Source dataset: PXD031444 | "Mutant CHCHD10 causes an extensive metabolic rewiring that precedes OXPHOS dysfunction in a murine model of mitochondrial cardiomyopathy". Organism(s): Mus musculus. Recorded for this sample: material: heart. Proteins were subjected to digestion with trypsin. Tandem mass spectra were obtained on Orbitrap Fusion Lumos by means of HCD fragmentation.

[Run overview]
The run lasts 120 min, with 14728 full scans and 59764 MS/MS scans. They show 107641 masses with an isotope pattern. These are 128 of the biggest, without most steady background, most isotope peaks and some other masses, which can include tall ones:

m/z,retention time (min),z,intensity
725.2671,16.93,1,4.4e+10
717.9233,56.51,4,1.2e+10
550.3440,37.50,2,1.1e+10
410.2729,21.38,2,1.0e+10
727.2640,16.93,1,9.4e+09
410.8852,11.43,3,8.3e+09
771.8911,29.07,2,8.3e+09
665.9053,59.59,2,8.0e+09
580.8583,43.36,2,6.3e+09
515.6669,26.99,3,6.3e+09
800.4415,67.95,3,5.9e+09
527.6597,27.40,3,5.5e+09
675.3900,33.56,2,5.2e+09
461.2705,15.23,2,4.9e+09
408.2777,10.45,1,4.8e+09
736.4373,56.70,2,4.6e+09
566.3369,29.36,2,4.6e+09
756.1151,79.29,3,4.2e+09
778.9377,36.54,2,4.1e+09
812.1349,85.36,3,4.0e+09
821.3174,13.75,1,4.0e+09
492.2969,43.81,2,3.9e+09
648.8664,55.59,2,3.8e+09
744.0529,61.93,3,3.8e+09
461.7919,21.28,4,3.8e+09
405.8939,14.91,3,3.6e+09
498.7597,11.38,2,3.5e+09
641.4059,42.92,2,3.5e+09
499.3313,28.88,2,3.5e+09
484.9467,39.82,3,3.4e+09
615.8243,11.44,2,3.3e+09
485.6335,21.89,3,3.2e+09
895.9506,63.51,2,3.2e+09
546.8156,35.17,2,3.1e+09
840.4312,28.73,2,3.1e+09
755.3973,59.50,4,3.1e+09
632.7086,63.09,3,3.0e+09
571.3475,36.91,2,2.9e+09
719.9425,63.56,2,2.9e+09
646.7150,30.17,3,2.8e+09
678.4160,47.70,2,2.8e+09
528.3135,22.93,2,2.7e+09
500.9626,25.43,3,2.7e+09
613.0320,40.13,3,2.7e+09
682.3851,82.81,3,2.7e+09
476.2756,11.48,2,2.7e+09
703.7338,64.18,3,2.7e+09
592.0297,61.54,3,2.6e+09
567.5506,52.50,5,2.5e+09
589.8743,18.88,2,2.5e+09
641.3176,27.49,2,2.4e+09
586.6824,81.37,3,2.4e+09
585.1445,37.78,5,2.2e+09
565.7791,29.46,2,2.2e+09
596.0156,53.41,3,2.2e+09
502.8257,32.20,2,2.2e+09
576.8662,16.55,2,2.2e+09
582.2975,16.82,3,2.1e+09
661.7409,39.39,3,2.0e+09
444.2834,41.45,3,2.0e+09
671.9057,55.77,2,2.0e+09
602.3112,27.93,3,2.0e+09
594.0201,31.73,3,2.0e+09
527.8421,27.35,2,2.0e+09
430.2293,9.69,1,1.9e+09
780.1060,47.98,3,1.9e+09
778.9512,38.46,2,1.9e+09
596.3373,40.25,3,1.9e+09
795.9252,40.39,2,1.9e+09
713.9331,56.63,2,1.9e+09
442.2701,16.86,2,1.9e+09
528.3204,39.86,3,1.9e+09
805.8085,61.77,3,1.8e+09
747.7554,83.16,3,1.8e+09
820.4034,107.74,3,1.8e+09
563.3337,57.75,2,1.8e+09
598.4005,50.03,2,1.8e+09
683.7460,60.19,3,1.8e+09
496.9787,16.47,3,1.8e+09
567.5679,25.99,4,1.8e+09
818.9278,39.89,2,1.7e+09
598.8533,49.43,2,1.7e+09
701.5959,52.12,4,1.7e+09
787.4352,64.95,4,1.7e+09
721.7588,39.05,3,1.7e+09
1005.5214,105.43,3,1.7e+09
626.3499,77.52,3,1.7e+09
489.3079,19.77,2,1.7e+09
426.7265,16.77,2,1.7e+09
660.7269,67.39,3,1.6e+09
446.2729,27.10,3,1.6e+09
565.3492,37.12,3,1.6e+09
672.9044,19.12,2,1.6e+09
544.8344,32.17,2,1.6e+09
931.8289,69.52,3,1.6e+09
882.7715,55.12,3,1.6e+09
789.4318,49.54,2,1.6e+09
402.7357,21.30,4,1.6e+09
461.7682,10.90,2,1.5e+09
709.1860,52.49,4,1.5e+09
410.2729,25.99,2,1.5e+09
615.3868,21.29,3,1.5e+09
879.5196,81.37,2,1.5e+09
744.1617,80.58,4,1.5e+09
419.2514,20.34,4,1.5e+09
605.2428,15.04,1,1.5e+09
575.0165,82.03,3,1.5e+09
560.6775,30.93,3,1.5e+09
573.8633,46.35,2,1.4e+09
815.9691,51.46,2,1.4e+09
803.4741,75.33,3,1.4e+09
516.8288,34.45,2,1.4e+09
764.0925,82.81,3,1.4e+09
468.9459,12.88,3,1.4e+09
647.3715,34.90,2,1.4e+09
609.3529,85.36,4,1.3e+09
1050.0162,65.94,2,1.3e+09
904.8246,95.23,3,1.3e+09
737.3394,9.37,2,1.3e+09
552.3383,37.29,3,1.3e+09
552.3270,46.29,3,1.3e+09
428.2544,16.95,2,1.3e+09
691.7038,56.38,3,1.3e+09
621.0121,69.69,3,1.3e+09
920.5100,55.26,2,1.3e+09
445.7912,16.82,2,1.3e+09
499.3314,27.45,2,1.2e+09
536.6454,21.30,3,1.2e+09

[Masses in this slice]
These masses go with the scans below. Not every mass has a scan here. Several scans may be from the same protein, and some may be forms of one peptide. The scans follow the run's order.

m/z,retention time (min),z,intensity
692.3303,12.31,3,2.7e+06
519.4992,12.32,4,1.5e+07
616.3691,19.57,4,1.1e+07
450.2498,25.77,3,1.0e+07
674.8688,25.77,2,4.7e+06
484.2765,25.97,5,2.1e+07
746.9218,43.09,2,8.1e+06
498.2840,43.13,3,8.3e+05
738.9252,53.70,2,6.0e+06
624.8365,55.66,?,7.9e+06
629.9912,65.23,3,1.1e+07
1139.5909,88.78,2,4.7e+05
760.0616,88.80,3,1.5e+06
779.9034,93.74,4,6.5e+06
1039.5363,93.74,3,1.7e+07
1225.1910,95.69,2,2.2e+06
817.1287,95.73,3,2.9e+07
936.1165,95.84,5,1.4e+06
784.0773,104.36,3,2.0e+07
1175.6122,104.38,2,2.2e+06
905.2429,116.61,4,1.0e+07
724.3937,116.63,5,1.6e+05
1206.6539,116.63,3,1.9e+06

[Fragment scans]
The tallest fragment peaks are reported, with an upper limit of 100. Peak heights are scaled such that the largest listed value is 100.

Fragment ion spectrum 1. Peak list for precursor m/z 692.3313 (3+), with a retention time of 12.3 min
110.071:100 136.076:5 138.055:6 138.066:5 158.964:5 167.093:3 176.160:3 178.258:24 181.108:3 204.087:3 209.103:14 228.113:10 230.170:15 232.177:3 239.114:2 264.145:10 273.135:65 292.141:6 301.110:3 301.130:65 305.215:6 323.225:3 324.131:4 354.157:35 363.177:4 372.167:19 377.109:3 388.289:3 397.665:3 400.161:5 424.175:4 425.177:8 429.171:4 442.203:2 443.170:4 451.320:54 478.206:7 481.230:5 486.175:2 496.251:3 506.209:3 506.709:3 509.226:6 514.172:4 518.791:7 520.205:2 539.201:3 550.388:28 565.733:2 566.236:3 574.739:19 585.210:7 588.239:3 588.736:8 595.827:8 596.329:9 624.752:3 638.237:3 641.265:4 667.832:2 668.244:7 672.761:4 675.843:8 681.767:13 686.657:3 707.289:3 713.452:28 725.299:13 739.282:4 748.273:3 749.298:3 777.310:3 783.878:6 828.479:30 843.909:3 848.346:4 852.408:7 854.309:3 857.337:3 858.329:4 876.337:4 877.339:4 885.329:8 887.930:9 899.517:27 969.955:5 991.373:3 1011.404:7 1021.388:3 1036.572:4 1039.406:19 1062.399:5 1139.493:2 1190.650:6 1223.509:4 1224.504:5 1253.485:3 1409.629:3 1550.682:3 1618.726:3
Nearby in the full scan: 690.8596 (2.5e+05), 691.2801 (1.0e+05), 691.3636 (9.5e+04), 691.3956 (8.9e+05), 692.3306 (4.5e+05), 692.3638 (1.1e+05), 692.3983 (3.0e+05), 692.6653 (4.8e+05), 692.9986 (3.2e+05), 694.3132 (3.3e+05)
Ions assigned:
ion	m/z
y1 +K(tmtpro)	451.320
y2 +V	550.388
y3 +Y	713.452
y4 +D	828.479
y5 +A	899.517
y6 +H	1036.572
y6(2+)	518.791
y8 +PG	1190.650
y8(2+)	595.827
y9(2+) +C(cam)	675.843
y11(2+) +TD	783.878
y12(2+) +H	852.408
y13(2+) +A	887.930
b2 +HY	301.130
b3 +A	372.167
b4 +H	509.226
b6 +TD	725.299
b7 +C(cam)	885.329
b7(2+)	443.170
b9 +PG	1039.406
b9(2+)	520.205
b10(2+) +H	588.736
b12(2+) +AD	681.767
b3-18	354.157
b6-18	707.289
b9-18	1021.388
b12-18(2+)	672.761
a2	273.135
a4	481.230
a7	857.337
a9	1011.404
parent-17(3+)	686.657
internal-AH-28	181.108
internal-AH	209.103
internal-HT	239.114
internal-PGH	292.141
internal-HAD	324.131
internal-PGHA	363.177
internal-TDC(cam)	377.109
internal-AHTD	425.177
internal-PGHAD	478.206
internal-HTDC(cam)	514.172
internal-PGHADY	641.265
imm(H)	110.071
imm(Y)	136.076
tag ion	305.215
y8(2+) 13C	596.329
Proposed peptide: HYAHTDC(cam)PGHADYVK(tmtpro)
P(correct): 0.99

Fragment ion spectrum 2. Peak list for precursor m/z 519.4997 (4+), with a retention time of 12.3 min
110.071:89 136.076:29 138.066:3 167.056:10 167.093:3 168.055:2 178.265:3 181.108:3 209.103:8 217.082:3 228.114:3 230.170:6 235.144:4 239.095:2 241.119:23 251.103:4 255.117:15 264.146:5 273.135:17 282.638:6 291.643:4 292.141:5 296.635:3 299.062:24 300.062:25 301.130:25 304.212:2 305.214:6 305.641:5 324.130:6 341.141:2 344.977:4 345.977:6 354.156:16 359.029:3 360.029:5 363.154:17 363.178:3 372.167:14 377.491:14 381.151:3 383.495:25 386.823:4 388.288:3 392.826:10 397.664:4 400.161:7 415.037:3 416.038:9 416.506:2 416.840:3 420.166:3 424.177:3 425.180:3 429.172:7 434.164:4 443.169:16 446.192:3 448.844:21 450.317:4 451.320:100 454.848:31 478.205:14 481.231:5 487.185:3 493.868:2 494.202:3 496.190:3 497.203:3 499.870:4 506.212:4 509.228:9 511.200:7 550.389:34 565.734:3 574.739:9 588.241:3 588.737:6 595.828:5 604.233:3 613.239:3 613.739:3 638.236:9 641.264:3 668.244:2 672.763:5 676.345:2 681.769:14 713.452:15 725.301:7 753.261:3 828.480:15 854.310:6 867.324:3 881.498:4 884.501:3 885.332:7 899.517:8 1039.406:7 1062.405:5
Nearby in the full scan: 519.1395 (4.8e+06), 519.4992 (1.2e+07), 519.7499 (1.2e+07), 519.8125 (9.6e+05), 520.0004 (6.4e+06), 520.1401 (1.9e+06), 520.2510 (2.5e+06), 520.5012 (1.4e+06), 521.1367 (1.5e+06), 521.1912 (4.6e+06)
The same neutral mass as scan 1, in a different charge state and at about the same time. Shared peaks include that scan's b10(2+), b12(2+), y1, y2, y3, y4, y5 and y8(2+).
Ions assigned:
ion	m/z
y1 +K(tmtpro)	451.320
y2 +V	550.389
y3 +Y	713.452
y4 +D	828.480
y5 +A	899.517
y8(2+) +PGH	595.828
b2 +HY	301.130
b3 +A	372.167
b4 +H	509.228
b4(2+)	255.117
b5(2+) +T	305.641
b6 +D	725.301
b6(2+)	363.154
b7 +C(cam)	885.332
b7(2+)	443.169
b9 +PG	1039.406
b10(2+) +H	588.737
b10(3+)	392.826
b11(3+) +A	416.506
b12(2+) +D	681.769
b12(3+)	454.848
y5-18	881.498
b3-18	354.156
b5-18(2+)	296.635
b7-18	867.324
b7-18(2+)	434.164
b9-18(2+)	511.200
b12-18(2+)	672.763
a2	273.135
a4	481.231
internal-AH-28	181.108
internal-AH	209.103
internal-TD	217.082
internal-PGH	292.141
internal-HAD	324.130
internal-PGHA	363.178
internal-GHAD	381.151
internal-AHTD	425.180
internal-PGHAD	478.205
internal-PGHADY	641.264
imm(H)	110.071
imm(Y)	136.076
tag ion	305.214
b11(3+) 13C	416.840
Proposed peptide: HYAHTDC(cam)PGHADYVK(tmtpro)
P(correct): 0.99

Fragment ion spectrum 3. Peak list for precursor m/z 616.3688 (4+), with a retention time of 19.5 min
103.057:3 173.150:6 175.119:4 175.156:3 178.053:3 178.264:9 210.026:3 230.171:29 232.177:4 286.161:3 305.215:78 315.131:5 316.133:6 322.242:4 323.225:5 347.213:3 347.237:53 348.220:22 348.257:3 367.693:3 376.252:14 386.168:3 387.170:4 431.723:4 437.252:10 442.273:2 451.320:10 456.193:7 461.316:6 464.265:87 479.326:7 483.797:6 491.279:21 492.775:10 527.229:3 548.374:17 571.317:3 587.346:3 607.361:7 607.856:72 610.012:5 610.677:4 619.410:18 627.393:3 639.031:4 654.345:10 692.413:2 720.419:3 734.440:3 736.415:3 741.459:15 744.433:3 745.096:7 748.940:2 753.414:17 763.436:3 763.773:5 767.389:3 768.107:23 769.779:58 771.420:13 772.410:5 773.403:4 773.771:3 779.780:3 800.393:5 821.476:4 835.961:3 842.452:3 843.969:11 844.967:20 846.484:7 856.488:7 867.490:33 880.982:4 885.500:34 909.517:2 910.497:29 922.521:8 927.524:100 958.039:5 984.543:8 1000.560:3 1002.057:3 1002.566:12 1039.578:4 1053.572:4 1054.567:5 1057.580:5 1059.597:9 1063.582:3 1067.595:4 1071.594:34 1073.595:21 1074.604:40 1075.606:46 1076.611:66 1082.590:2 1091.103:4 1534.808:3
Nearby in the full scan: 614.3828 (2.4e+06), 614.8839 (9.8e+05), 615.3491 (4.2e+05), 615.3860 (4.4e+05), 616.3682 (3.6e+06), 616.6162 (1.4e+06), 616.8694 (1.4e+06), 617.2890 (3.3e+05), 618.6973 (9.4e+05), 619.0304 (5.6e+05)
Ions assigned:
ion	m/z
y1 +K(tmtpro)	451.320
y2 +P	548.374
y3 +A	619.410
y4 +D	734.440
y5 +S	821.476
y6(2+) +K(tmtpro)	627.393
y8(2+) +NE	748.940
b4(2+)	483.797
b9(2+)	922.521
b10(2+) +A	958.039
b10(3+)	639.031
b8-17(2+)	856.488
tag ion	305.215
Proposed peptide: (tmtpro)-GGK(tmtpro)N(deam)NEK(tmtpro)SDAPK(tmtpro)
P(correct): 0.60

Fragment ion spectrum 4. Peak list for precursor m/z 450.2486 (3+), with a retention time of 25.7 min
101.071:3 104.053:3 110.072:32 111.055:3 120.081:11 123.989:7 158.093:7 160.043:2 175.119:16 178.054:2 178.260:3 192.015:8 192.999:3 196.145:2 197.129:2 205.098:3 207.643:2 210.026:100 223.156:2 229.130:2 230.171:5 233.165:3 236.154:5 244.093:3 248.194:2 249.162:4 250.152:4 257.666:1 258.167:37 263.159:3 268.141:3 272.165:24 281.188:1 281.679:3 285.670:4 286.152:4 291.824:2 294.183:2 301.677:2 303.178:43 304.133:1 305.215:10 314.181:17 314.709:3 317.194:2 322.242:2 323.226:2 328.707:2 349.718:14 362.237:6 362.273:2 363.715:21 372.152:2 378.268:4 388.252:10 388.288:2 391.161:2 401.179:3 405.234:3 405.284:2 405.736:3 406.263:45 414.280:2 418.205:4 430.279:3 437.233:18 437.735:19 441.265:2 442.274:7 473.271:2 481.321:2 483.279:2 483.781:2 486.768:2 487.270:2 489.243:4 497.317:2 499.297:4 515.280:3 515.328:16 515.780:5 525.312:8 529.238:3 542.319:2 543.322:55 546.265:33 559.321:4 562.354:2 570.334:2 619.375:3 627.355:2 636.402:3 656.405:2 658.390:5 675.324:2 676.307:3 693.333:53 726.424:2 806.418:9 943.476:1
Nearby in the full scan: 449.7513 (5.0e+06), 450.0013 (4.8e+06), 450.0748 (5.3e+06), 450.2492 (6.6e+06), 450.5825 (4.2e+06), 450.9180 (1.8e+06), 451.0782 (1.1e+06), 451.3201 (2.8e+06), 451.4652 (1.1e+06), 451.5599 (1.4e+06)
Ions assigned:
ion	m/z
y1 +R	175.119
y3 +GA	303.178
y4 +D	418.205
y5 +A	489.243
y6 +G	546.265
y7 +F	693.333
y8 +I	806.418
y9 +H	943.476
b1 +(tmtpro)-T	406.263
b2 +H	543.322
b2(2+)	272.165
b3 +I	656.405
b3(2+)	328.707
y1-17	158.093
y2-17	229.130
y3-17	286.152
y4-17	401.179
y6-17	529.238
y7-18	675.324
y7-17	676.307
b2-18	525.312
b2-18(2+)	263.159
a1	378.268
a2	515.328
internal-FG	205.098
internal-GAD	244.093
internal-FGAD	391.161
imm(H)	110.072
imm(F)	120.081
tag ion	305.215
Proposed peptide: (tmtpro)-THIFGADGAR
P(correct): 0.99

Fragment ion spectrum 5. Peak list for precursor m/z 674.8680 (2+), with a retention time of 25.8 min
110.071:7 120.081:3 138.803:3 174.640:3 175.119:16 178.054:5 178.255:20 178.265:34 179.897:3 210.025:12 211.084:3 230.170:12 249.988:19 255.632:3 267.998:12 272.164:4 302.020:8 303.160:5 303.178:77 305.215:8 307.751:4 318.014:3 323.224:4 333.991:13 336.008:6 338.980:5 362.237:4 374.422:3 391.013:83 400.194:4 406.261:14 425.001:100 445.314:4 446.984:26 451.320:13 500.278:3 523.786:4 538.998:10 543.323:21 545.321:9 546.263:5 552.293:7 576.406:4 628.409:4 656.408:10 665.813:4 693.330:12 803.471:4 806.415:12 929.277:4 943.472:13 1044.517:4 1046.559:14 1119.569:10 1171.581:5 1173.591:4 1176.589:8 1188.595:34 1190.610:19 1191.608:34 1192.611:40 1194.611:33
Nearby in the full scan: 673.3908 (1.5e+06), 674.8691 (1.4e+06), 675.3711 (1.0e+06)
Same neutral mass as scan 4, in a different charge state and at about the same time. Shared peaks include scan 4's b2, b3, y1, y3, y6, y7, y8 and y9.
Ions assigned:
ion	m/z
y1 +R	175.119
y3 +GA	303.178
y6 +GAD	546.263
y7 +F	693.330
y8 +I	806.415
y9 +H	943.472
b1 +(tmtpro)-T	406.261
b2 +H	543.323
b3 +I	656.408
b4 +F	803.471
b7 +GAD	1046.559
b7(2+)	523.786
b8(2+) +G	552.293
y4-18	400.194
a3	628.409
imm(H)	110.071
imm(F)	120.081
tag ion	305.215
Proposed peptide: (tmtpro)-THIFGADGAR
P(correct): 0.99

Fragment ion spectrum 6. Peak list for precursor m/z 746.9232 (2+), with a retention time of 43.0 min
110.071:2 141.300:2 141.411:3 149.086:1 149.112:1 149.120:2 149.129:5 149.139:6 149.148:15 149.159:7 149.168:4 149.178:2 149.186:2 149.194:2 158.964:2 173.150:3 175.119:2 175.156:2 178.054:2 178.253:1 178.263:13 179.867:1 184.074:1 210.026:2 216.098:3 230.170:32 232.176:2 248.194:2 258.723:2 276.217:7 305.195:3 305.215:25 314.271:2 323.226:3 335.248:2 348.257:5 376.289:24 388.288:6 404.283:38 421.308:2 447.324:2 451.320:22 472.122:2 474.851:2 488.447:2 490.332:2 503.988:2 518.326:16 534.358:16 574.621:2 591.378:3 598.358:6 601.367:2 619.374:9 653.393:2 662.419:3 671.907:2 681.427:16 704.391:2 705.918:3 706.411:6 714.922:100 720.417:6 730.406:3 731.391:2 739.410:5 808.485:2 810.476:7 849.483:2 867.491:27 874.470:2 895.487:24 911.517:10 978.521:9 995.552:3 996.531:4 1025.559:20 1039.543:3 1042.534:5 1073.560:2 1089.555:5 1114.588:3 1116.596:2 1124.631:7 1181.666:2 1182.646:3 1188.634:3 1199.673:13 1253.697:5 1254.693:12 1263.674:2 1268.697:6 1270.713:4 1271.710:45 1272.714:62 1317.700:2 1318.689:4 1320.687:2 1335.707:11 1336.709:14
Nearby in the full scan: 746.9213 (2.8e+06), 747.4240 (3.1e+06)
Ions assigned:
ion	m/z
y1 +K(tmtpro)	451.320
y2 +M(ox)	598.358
y4 +EF	874.470
y6 +NT	1089.555
b1 +(tmtpro)-V	404.283
b2 +N	518.326
b3 +T	619.374
b5 +EF	895.487
y2-64	534.358
y3-64	681.427
y5-64	911.517
y6-64	1025.559
b3-18	601.367
b4-18	730.406
b4-17	731.391
b6-64	978.521
a1	376.289
a2	490.332
a3	591.378
a5	867.491
parent-64(2+)	714.922
tag ion	305.215
Proposed peptide: (tmtpro)-VNTEFM(ox)K(tmtpro)
P(correct): 0.98

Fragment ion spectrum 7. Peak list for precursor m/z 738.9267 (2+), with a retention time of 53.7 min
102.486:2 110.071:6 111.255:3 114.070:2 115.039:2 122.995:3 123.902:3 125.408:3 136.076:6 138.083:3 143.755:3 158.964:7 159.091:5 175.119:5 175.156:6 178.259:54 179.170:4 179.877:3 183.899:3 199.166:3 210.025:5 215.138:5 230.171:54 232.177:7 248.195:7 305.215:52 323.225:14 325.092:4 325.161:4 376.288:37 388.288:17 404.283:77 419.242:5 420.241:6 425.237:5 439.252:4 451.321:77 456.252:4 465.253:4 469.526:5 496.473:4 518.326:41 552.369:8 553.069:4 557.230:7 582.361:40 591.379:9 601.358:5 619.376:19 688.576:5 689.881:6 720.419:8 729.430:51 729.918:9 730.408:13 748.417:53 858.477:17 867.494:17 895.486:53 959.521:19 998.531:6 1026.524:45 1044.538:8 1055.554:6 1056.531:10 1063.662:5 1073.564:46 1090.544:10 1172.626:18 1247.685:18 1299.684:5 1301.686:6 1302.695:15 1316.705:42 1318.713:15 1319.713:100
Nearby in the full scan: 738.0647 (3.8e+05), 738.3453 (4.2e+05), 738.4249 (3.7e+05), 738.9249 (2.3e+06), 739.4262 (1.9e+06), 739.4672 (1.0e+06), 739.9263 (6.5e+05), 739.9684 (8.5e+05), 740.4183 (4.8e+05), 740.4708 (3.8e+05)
Relative to scan 6, this peptide measures about 15.99 Da lighter. Shared peaks include scan 6's b1, b2, b3, b5 and y1. Shifted by that mass: that scan's y2 to 582.361, y4 to 858.477, y6 to 1073.564.
Ions assigned:
ion	m/z
y1 +K(tmtpro)	451.321
y2 +M	582.361
y3 +F	729.430
y4 +E	858.477
y5 +T	959.521
y6 +N	1073.564
b1 +(tmtpro)-V	404.283
b2 +N	518.326
b3 +T	619.376
b4 +E	748.417
b5 +F	895.486
b6 +M	1026.524
y6-18	1055.554
y6-17	1056.531
b3-18	601.358
a1	376.288
a3	591.379
a4	720.419
a5	867.494
a6	998.531
parent-18(2+)	729.918
parent-17(2+)	730.408
tag ion	305.215
Proposed peptide: (tmtpro)-VNTEFMK(tmtpro)
P(correct): 0.99

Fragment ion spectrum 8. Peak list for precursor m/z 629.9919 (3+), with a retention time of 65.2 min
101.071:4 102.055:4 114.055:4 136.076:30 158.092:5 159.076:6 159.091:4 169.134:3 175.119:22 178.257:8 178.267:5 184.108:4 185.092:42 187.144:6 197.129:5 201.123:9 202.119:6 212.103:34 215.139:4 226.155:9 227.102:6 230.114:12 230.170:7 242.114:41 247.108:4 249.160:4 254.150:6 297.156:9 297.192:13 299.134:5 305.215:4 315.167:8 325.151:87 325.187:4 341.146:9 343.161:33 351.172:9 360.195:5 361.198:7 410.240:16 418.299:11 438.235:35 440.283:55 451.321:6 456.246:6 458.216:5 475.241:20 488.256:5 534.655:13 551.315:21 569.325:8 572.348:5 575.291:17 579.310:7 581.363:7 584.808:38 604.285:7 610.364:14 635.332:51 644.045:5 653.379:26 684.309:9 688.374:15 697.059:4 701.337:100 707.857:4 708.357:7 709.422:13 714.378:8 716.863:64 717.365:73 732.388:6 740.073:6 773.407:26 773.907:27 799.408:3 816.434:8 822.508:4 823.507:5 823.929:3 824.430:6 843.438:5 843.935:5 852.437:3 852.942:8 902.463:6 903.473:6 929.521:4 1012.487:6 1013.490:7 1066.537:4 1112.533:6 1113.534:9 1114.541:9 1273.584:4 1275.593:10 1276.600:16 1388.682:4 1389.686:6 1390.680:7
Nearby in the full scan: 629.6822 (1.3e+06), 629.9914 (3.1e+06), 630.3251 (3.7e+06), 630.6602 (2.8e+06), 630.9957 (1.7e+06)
Ions assigned: nothing assigned
Proposed peptide: unknown

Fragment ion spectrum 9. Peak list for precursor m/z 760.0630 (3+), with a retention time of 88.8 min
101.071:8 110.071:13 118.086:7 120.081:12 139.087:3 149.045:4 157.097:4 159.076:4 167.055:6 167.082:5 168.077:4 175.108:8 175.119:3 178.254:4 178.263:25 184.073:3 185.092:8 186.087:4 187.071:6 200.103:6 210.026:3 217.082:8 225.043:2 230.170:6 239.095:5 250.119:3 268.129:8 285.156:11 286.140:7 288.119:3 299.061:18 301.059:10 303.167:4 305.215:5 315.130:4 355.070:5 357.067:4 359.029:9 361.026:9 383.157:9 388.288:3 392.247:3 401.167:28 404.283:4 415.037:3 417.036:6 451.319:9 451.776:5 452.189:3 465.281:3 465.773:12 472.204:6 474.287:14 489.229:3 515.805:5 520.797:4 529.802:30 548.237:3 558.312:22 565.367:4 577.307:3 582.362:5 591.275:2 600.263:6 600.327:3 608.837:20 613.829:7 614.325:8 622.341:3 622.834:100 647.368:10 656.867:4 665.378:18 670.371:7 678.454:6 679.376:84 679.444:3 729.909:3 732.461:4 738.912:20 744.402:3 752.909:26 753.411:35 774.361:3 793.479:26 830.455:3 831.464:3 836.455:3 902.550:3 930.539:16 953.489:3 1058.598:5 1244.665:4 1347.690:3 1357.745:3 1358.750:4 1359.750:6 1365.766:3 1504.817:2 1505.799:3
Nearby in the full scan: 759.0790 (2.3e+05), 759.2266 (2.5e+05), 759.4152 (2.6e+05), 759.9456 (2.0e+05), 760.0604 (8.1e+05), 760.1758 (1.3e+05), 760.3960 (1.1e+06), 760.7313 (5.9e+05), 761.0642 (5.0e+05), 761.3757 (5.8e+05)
Ions assigned:
ion	m/z
y1 +V	118.086
y2 +G	175.108
y3 +Q	303.167
y5 +DA	489.229
y8 +PST	774.361
b2 +(tmtpro)-FL	565.367
b3 +L	678.454
b4 +D	793.479
b5 +H	930.539
b5(2+)	465.773
b6 +Q	1058.598
b6(2+)	529.802
b7(2+) +G	558.312
b8 +E	1244.665
b8(2+)	622.834
b9 +L	1357.745
b9(2+)	679.376
b10 +F	1504.817
b10(2+)	752.909
y2-18	157.097
y3-18	285.156
y3-17	286.140
y5-17	472.204
b6-18(2+)	520.797
b8-18(2+)	613.829
b8-17(2+)	614.325
b9-18(2+)	670.371
b10-17(2+)	744.402
internal-GE-28	159.076
internal-PS-18	167.082
internal-PS	185.092
internal-QG	186.087
internal-GE	187.071
internal-AQ	200.103
internal-TD	217.082
internal-TDA	288.119
internal-QGE	315.130
internal-PSTD	401.167
internal-HQGE	452.189
internal-PSTDAQ	600.263
imm(Q)	101.071
imm(H)	110.071
imm(F)	120.081
tag ion	305.215
b10(2+) 13C	753.411
b9 13C	1358.750
b9 13C2	1359.750
Proposed peptide: (tmtpro)-FLLDHQGELFPSTDAQGV
P(correct): 0.99

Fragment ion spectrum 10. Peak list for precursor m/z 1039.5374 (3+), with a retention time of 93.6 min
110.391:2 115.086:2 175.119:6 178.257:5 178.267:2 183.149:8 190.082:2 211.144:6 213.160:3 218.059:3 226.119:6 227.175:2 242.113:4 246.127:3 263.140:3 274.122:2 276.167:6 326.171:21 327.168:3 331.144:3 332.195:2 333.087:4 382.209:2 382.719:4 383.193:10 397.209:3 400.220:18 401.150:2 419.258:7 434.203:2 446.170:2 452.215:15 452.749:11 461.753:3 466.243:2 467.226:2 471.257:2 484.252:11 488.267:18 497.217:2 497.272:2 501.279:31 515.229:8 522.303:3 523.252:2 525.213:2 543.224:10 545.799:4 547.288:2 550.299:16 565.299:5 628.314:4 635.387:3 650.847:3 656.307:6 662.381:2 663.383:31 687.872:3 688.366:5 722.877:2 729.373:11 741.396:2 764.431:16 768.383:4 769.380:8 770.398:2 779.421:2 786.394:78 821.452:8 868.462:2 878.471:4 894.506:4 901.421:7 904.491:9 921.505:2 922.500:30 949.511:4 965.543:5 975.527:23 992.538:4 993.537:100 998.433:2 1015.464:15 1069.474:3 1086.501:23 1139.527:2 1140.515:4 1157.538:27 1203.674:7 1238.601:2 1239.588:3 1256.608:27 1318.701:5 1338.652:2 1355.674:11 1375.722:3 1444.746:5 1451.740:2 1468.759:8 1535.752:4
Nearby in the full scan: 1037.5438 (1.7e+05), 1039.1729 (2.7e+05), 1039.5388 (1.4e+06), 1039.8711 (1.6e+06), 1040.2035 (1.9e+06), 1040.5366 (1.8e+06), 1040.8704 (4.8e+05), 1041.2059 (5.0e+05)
Ions assigned:
ion	m/z
y1 +R	175.119
y2 +T	276.167
y4 +PQ	501.279
y6 +PM	729.373
y7 +G	786.394
y8 +D	901.421
y9 +N	1015.464
y10 +A	1086.501
y11 +A	1157.538
y12 +V	1256.608
y13 +V	1355.674
y14 +L	1468.759
b1 +(tmtpro)-N	419.258
b2 +M	550.299
b3 +I	663.383
b4 +T	764.431
b5 +G	821.452
b6 +T	922.500
b7 +A	993.537
b9 +PL	1203.674
b10 +D	1318.701
b11 +G	1375.722
b12 +C(cam)	1535.752
y4-17	484.252
y7-18	768.383
y9-17	998.433
y10-17	1069.474
y11-18	1139.527
y11-17	1140.515
y12-18	1238.601
y12-17	1239.588
y13-17	1338.652
y14-17	1451.740
b6-18	904.491
b7-18	975.527
a2	522.303
a3	635.387
a6	894.506
a7	965.543
internal-PL-28	183.149
internal-PL	211.144
internal-LV	213.160
internal-GC(cam)	218.059
internal-PQ	226.119
internal-IL	227.175
internal-C(cam)I-28	246.127
internal-C(cam)I	274.122
internal-PLD	326.171
internal-PQT	327.168
internal-GC(cam)I	331.144
internal-DGC(cam)	333.087
internal-PLDG	383.193
internal-APLD	397.209
internal-DGPM	401.150
internal-LDGC(cam)	446.170
internal-PLDGC(cam)	543.224
internal-PLDGC(cam)I	656.307
Proposed peptide: (tmtpro)-NMITGTAPLDGC(cam)ILVVAANDGPMPQTR
P(correct): 0.99

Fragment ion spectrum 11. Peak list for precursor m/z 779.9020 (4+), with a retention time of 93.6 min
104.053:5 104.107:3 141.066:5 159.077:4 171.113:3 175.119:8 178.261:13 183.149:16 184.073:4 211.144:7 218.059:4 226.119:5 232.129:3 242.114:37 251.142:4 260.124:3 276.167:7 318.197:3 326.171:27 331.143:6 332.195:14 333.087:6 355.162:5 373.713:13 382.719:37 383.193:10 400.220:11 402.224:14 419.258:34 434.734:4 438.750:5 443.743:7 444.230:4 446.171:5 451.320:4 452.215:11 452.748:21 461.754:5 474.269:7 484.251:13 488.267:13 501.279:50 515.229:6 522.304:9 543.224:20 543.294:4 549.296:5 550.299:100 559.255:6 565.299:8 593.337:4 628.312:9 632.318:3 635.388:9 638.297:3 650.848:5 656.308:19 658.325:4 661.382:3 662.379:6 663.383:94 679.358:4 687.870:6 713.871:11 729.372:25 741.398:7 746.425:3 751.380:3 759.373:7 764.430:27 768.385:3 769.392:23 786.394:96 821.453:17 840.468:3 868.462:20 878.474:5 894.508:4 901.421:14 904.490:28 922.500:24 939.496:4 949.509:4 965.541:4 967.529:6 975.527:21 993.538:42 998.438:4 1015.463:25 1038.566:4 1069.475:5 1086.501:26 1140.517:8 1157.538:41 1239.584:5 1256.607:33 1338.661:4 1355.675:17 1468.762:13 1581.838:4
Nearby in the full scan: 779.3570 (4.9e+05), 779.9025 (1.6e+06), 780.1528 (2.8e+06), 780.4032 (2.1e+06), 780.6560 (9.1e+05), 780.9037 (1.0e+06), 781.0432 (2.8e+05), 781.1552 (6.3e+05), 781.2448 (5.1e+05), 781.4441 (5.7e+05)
The same neutral mass as scan 10, at another charge and at about the same time. Recurring here: scan 10's y7, y8, y9, y10, y11, y12, y13 and y14.
Ions assigned:
ion	m/z
y1 +R	175.119
y2 +T	276.167
y4 +PQ	501.279
y4(2+)	251.142
y5 +M	632.318
y6 +P	729.372
y7 +G	786.394
y8 +D	901.421
y9 +N	1015.463
y10 +A	1086.501
y11 +A	1157.538
y12 +V	1256.607
y13 +V	1355.675
y14 +L	1468.762
y15 +I	1581.838
b1 +(tmtpro)-N	419.258
b2 +M	550.299
b3 +I	663.383
b4 +T	764.430
b5 +G	821.453
b6 +T	922.500
b7 +A	993.538
y4-17	484.251
y7-18	768.385
y9-17	998.438
y10-17	1069.475
y11-17	1140.517
y12-17	1239.584
y13-17	1338.661
b4-18	746.425
b6-18	904.490
b7-18	975.527
a2	522.304
a3	635.388
a6	894.508
a7	965.541
internal-TG-18	141.066
internal-TG	159.077
internal-VA	171.113
internal-PL-28	183.149
internal-PL	211.144
internal-GC(cam)	218.059
internal-PQ	226.119
internal-TGT-18	242.114
internal-TGT	260.124
internal-PLD	326.171
internal-GC(cam)I	331.143
internal-DGC(cam)	333.087
internal-PLDG	383.193
internal-GC(cam)IL	444.230
internal-LDGC(cam)	446.171
internal-PLDGC(cam)	543.224
internal-PLDGC(cam)I	656.308
imm(M)	104.053
Proposed peptide: (tmtpro)-NMITGTAPLDGC(cam)ILVVAANDGPMPQTR
P(correct): 0.99

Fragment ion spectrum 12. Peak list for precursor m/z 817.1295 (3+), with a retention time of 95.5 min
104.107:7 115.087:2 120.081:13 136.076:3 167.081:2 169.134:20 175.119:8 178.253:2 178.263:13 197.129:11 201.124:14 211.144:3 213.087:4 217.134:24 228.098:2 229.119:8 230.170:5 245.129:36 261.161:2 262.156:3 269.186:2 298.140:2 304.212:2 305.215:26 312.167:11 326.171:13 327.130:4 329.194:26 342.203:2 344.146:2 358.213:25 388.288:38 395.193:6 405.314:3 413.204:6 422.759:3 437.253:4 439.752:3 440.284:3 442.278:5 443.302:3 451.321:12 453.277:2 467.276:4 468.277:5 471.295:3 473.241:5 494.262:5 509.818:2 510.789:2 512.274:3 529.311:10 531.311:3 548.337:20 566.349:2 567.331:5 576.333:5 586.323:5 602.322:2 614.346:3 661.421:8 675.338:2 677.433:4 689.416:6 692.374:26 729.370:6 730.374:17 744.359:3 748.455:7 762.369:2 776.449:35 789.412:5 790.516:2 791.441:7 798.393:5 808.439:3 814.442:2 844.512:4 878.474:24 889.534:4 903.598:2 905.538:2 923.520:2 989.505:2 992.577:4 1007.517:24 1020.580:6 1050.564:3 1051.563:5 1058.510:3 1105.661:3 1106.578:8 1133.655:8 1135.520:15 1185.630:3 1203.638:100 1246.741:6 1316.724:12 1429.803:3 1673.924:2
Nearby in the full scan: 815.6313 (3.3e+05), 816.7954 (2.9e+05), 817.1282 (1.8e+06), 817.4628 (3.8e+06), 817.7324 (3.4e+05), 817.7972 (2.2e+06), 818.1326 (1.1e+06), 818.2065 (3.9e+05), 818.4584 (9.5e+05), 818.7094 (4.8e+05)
Ions assigned:
ion	m/z
y1 +R	175.119
y3 +PG	329.194
y4 +I	442.278
y5 +S	529.311
y6 +Y	692.374
y7 +V	791.441
y8 +S	878.474
y9 +E	1007.517
y10 +V	1106.578
y11 +P	1203.638
y11(2+)	602.322
y12 +L	1316.724
y13 +L	1429.803
y15 +PF	1673.924
b2 +DL	229.119
b3 +D	344.146
b4 +K(tmtpro)	776.449
b5(2+) +P	437.253
b6(2+) +F	510.789
b7 +L	1133.655
b7(2+)	567.331
b8 +L	1246.741
y3-17	312.167
y9-18	989.505
y11-18	1185.630
a2	201.124
a4	748.455
a7	1105.661
internal-PV-28	169.134
internal-PV	197.129
internal-LP	211.144
internal-PF-28	217.134
internal-PF	245.129
internal-FL	261.161
internal-PVE	326.171
internal-PFL	358.213
internal-PVES	413.204
internal-PFLL	471.295
internal-PVESV	512.274
internal-DK(tmtpro)	548.337
internal-LDK(tmtpro)	661.421
internal-PVESVY	675.338
internal-K(tmtpro)PF	677.433
internal-K(tmtpro)PFL	790.516
imm(F)	120.081
imm(Y)	136.076
tag ion	305.215
Proposed peptide: DLDK(tmtpro)PFLLPVESVYSIPGR
P(correct): 0.99

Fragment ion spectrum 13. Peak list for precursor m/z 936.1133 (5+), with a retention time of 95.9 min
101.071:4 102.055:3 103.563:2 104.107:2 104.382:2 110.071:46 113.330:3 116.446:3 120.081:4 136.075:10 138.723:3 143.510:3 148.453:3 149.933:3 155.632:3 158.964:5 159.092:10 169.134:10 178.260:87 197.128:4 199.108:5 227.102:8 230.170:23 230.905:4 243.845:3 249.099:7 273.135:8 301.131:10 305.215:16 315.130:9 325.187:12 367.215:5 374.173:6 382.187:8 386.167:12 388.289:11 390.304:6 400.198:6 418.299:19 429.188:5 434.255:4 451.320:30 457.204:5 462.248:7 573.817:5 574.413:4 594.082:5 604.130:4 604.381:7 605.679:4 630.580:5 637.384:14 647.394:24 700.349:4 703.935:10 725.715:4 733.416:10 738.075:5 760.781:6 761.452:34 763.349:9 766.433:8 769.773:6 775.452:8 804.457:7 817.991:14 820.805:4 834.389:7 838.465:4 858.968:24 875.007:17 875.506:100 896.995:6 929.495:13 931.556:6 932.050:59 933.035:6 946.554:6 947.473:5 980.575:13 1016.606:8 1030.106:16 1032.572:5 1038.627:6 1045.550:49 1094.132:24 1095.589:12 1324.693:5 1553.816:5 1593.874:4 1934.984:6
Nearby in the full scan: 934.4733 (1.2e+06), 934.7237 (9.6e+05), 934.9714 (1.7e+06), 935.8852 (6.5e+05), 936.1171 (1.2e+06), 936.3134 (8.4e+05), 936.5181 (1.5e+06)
Ions assigned:
ion	m/z
y1 +K(tmtpro)	451.320
y3 +GE	637.384
y4 +E	766.433
y5 +Y	929.495
y9(2+)	858.968
y12(2+) +PEF	1045.550
b1 +(tmtpro)-L	418.299
b2 +W	604.381
b3 +E	733.416
b4 +A	804.457
b6(2+) +GK(tmtpro)	647.394
b7(2+) +L	703.935
b8(2+) +D	761.452
b9(2+) +L	817.991
b10(2+) +D	875.506
b11(2+) +L	932.050
b12(2+) +P	980.575
b13(2+) +V	1030.106
b14(2+) +Q	1094.132
b15(3+) +H	775.452
a1	390.304
internal-PV-28	169.134
internal-PV	197.128
internal-PE-28	199.108
internal-PE	227.102
internal-HY-28	273.135
internal-HY	301.131
internal-PVQ	325.187
internal-PEF	374.173
internal-HYV	400.198
internal-QHY	429.188
internal-PVQH	462.248
internal-PEFPEK(tmtpro)	1032.572
imm(Q)	101.071
imm(E)	102.055
imm(H)	110.071
imm(F)	120.081
imm(Y)	136.075
imm(W)	159.092
tag ion	305.215
Proposed peptide: (tmtpro)-LWEAGK(tmtpro)LDLDLPVQHYVPEFPEK(tmtpro)EYEGEK(tmtpro) picked at isotope +1
P(correct): 0.90
Alternatives: (tmtpro)-LWEAGK(tmtpro)LDLDLPVQ(deam)HYVPEFPEK(tmtpro)EYEGEK(tmtpro), 0.10
The 1 Da shift has two readings: isotope or deamidation.

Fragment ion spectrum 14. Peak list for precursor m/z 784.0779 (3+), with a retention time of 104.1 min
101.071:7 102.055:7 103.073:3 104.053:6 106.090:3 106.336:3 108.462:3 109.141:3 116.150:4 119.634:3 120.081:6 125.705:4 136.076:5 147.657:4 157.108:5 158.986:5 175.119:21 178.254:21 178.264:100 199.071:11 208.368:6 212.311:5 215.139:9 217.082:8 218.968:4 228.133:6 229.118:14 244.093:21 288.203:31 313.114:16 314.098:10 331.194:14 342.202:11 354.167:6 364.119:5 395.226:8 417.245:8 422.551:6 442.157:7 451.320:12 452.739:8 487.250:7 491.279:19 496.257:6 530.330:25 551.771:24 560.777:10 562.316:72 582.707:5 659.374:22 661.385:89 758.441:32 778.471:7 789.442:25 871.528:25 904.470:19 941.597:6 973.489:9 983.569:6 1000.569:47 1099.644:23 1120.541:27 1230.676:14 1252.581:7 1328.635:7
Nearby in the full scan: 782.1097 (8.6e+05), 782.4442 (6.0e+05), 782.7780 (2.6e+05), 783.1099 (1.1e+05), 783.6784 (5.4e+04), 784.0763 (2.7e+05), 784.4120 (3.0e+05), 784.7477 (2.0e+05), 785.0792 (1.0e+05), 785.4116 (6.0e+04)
Ions assigned:
ion	m/z
y1 +R	175.119
y2 +I	288.203
y3 +E	417.245
y4 +L	530.330
y5 +E	659.374
y6 +V	758.441
y7 +L	871.528
y8 +E	1000.569
y9 +V	1099.644
y10 +M	1230.676
b2 +(tmtpro)-AD	491.279
b3 +A	562.316
b4 +V	661.385
b5 +Q	789.442
b6 +D	904.470
b8 +SE	1120.541
y1-18	157.108
b7-18	973.489
internal-SE-18	199.071
internal-SE	217.082
internal-VQ	228.133
internal-VE	229.118
internal-QD	244.093
internal-VEL	342.202
imm(Q)	101.071
imm(E)	102.055
imm(M)	104.053
Proposed peptide: (tmtpro)-ADAVQDSEMVELVELEIR
P(correct): 0.99

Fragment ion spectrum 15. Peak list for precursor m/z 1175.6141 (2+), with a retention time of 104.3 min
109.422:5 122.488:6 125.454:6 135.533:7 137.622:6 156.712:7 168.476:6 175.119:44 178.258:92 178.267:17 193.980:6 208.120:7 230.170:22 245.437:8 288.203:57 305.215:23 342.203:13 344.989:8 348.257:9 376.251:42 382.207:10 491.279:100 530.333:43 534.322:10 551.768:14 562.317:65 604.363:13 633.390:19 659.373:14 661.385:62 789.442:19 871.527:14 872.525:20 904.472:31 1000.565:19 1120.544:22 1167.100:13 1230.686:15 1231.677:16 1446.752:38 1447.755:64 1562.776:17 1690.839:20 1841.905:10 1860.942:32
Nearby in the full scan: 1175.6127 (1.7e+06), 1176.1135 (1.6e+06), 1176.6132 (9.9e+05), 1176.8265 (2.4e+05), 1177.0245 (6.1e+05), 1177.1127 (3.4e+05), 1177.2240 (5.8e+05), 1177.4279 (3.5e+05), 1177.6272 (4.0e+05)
Same neutral mass as scan 14, at another charge and at about the same time. Shared peaks include that scan's b8, y1, y2, y4, y5, y7, y8 and y10.
Ions assigned:
ion	m/z
y1 +R	175.119
y2 +I	288.203
y4 +LE	530.333
y5 +E	659.373
y7 +LV	871.527
y8 +E	1000.565
y10 +MV	1230.686
y12 +SE	1446.752
b1 +(tmtpro)-A	376.251
b2 +D	491.279
b3 +A	562.317
b4 +V	661.385
b5 +Q	789.442
b6 +D	904.472
b8 +SE	1120.544
a1	348.257
a3	534.322
a4	633.390
parent-17(2+)	1167.100
internal-VEL	342.203
tag ion	305.215
y12 13C	1447.755
Proposed peptide: (tmtpro)-ADAVQDSEMVELVELEIR
P(correct): 0.99

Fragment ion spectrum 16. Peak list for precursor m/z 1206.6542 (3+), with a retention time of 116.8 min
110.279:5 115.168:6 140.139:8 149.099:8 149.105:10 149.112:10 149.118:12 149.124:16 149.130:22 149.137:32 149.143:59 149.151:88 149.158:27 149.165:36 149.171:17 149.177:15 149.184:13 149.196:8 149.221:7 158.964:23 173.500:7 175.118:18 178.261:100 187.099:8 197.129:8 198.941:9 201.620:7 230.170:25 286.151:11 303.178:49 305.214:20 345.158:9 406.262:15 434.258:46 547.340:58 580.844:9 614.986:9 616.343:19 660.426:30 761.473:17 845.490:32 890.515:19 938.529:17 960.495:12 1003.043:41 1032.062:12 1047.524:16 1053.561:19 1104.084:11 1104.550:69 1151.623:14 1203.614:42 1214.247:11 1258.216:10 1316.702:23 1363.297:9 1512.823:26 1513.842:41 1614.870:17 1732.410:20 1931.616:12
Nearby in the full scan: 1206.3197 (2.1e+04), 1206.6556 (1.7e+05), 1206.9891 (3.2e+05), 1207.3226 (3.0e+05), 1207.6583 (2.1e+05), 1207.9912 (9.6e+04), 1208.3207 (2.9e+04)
Ions assigned:
ion	m/z
y1 +R	175.118
y2 +Q	303.178
y5 +ALE	616.343
y8 +ALC(cam)	960.495
y9 +S	1047.524
y10 +G	1104.550
y11 +V	1203.614
y12 +I	1316.702
y14 +PV	1512.823
b1 +(tmtpro)-E	434.258
b2 +L	547.340
b3 +L	660.426
b4 +T	761.473
b5 +E	890.515
b9(2+)	845.490
b11(2+) +GE	938.529
b12(2+) +E	1003.043
b13(2+) +T	1053.561
b15(2+) +PV	1151.623
y2-17	286.151
a1	406.262
internal-PV	197.129
internal-ALC(cam)	345.158
tag ion	305.214
Proposed peptide: (tmtpro)-ELLTEFGYK(tmtpro)GEETPVIVGSALC(cam)ALEQR
P(correct): 0.99

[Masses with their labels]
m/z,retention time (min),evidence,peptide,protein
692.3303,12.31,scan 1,HYAHTDC(cam)PGHADYVK(tmtpro),Tufm
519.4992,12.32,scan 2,HYAHTDC(cam)PGHADYVK(tmtpro),Tufm
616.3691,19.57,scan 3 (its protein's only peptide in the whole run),(tmtpro)-GGK(tmtpro)N(deam)NEK(tmtpro)SDAPK(tmtpro) (uncertain),"Lactb, if the peptide is right (rests on one peptide)"
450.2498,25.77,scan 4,(tmtpro)-THIFGADGAR,Nubpl
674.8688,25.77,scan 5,(tmtpro)-THIFGADGAR,Nubpl
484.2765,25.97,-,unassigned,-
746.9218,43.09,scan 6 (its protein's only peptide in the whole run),(tmtpro)-VNTEFM(ox)K(tmtpro),Tpp1 (rests on one peptide)
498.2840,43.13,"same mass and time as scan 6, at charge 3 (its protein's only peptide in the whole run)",(tmtpro)-VNTEFM(ox)K(tmtpro),Tpp1 (rests on one peptide)
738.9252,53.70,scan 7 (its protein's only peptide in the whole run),(tmtpro)-VNTEFMK(tmtpro),Tpp1 (rests on one peptide)
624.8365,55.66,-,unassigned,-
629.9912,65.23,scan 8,unassigned,-
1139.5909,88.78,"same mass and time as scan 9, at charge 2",(tmtpro)-FLLDHQGELFPSTDAQGV,Arhgap1
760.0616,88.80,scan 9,(tmtpro)-FLLDHQGELFPSTDAQGV,Arhgap1
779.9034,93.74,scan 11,(tmtpro)-NMITGTAPLDGC(cam)ILVVAANDGPMPQTR,Tufm
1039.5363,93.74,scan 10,(tmtpro)-NMITGTAPLDGC(cam)ILVVAANDGPMPQTR,Tufm
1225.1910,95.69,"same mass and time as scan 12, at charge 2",DLDK(tmtpro)PFLLPVESVYSIPGR,Tufm
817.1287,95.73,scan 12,DLDK(tmtpro)PFLLPVESVYSIPGR,Tufm
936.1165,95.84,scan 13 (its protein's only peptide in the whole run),(tmtpro)-LWEAGK(tmtpro)LDLDLPVQHYVPEFPEK(tmtpro)EYEGEK(tmtpro) picked at isotope +1,Lactb (rests on one peptide)
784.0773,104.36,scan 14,(tmtpro)-ADAVQDSEMVELVELEIR,Tufm
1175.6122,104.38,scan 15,(tmtpro)-ADAVQDSEMVELVELEIR,Tufm
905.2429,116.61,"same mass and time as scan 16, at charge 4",(tmtpro)-ELLTEFGYK(tmtpro)GEETPVIVGSALC(cam)ALEQR,Tufm
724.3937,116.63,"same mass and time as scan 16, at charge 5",(tmtpro)-ELLTEFGYK(tmtpro)GEETPVIVGSALC(cam)ALEQR,Tufm
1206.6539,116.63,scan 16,(tmtpro)-ELLTEFGYK(tmtpro)GEETPVIVGSALC(cam)ALEQR,Tufm

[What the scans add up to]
- Scans 1, 2, 10, 11, 12, 14, 15 and 16: 5 peptides of Elongation factor Tu, mitochondrial (Tufm, Q8BFR5). These scans cover residues 121-162, 183-227 and 253-271 of its 452 residues.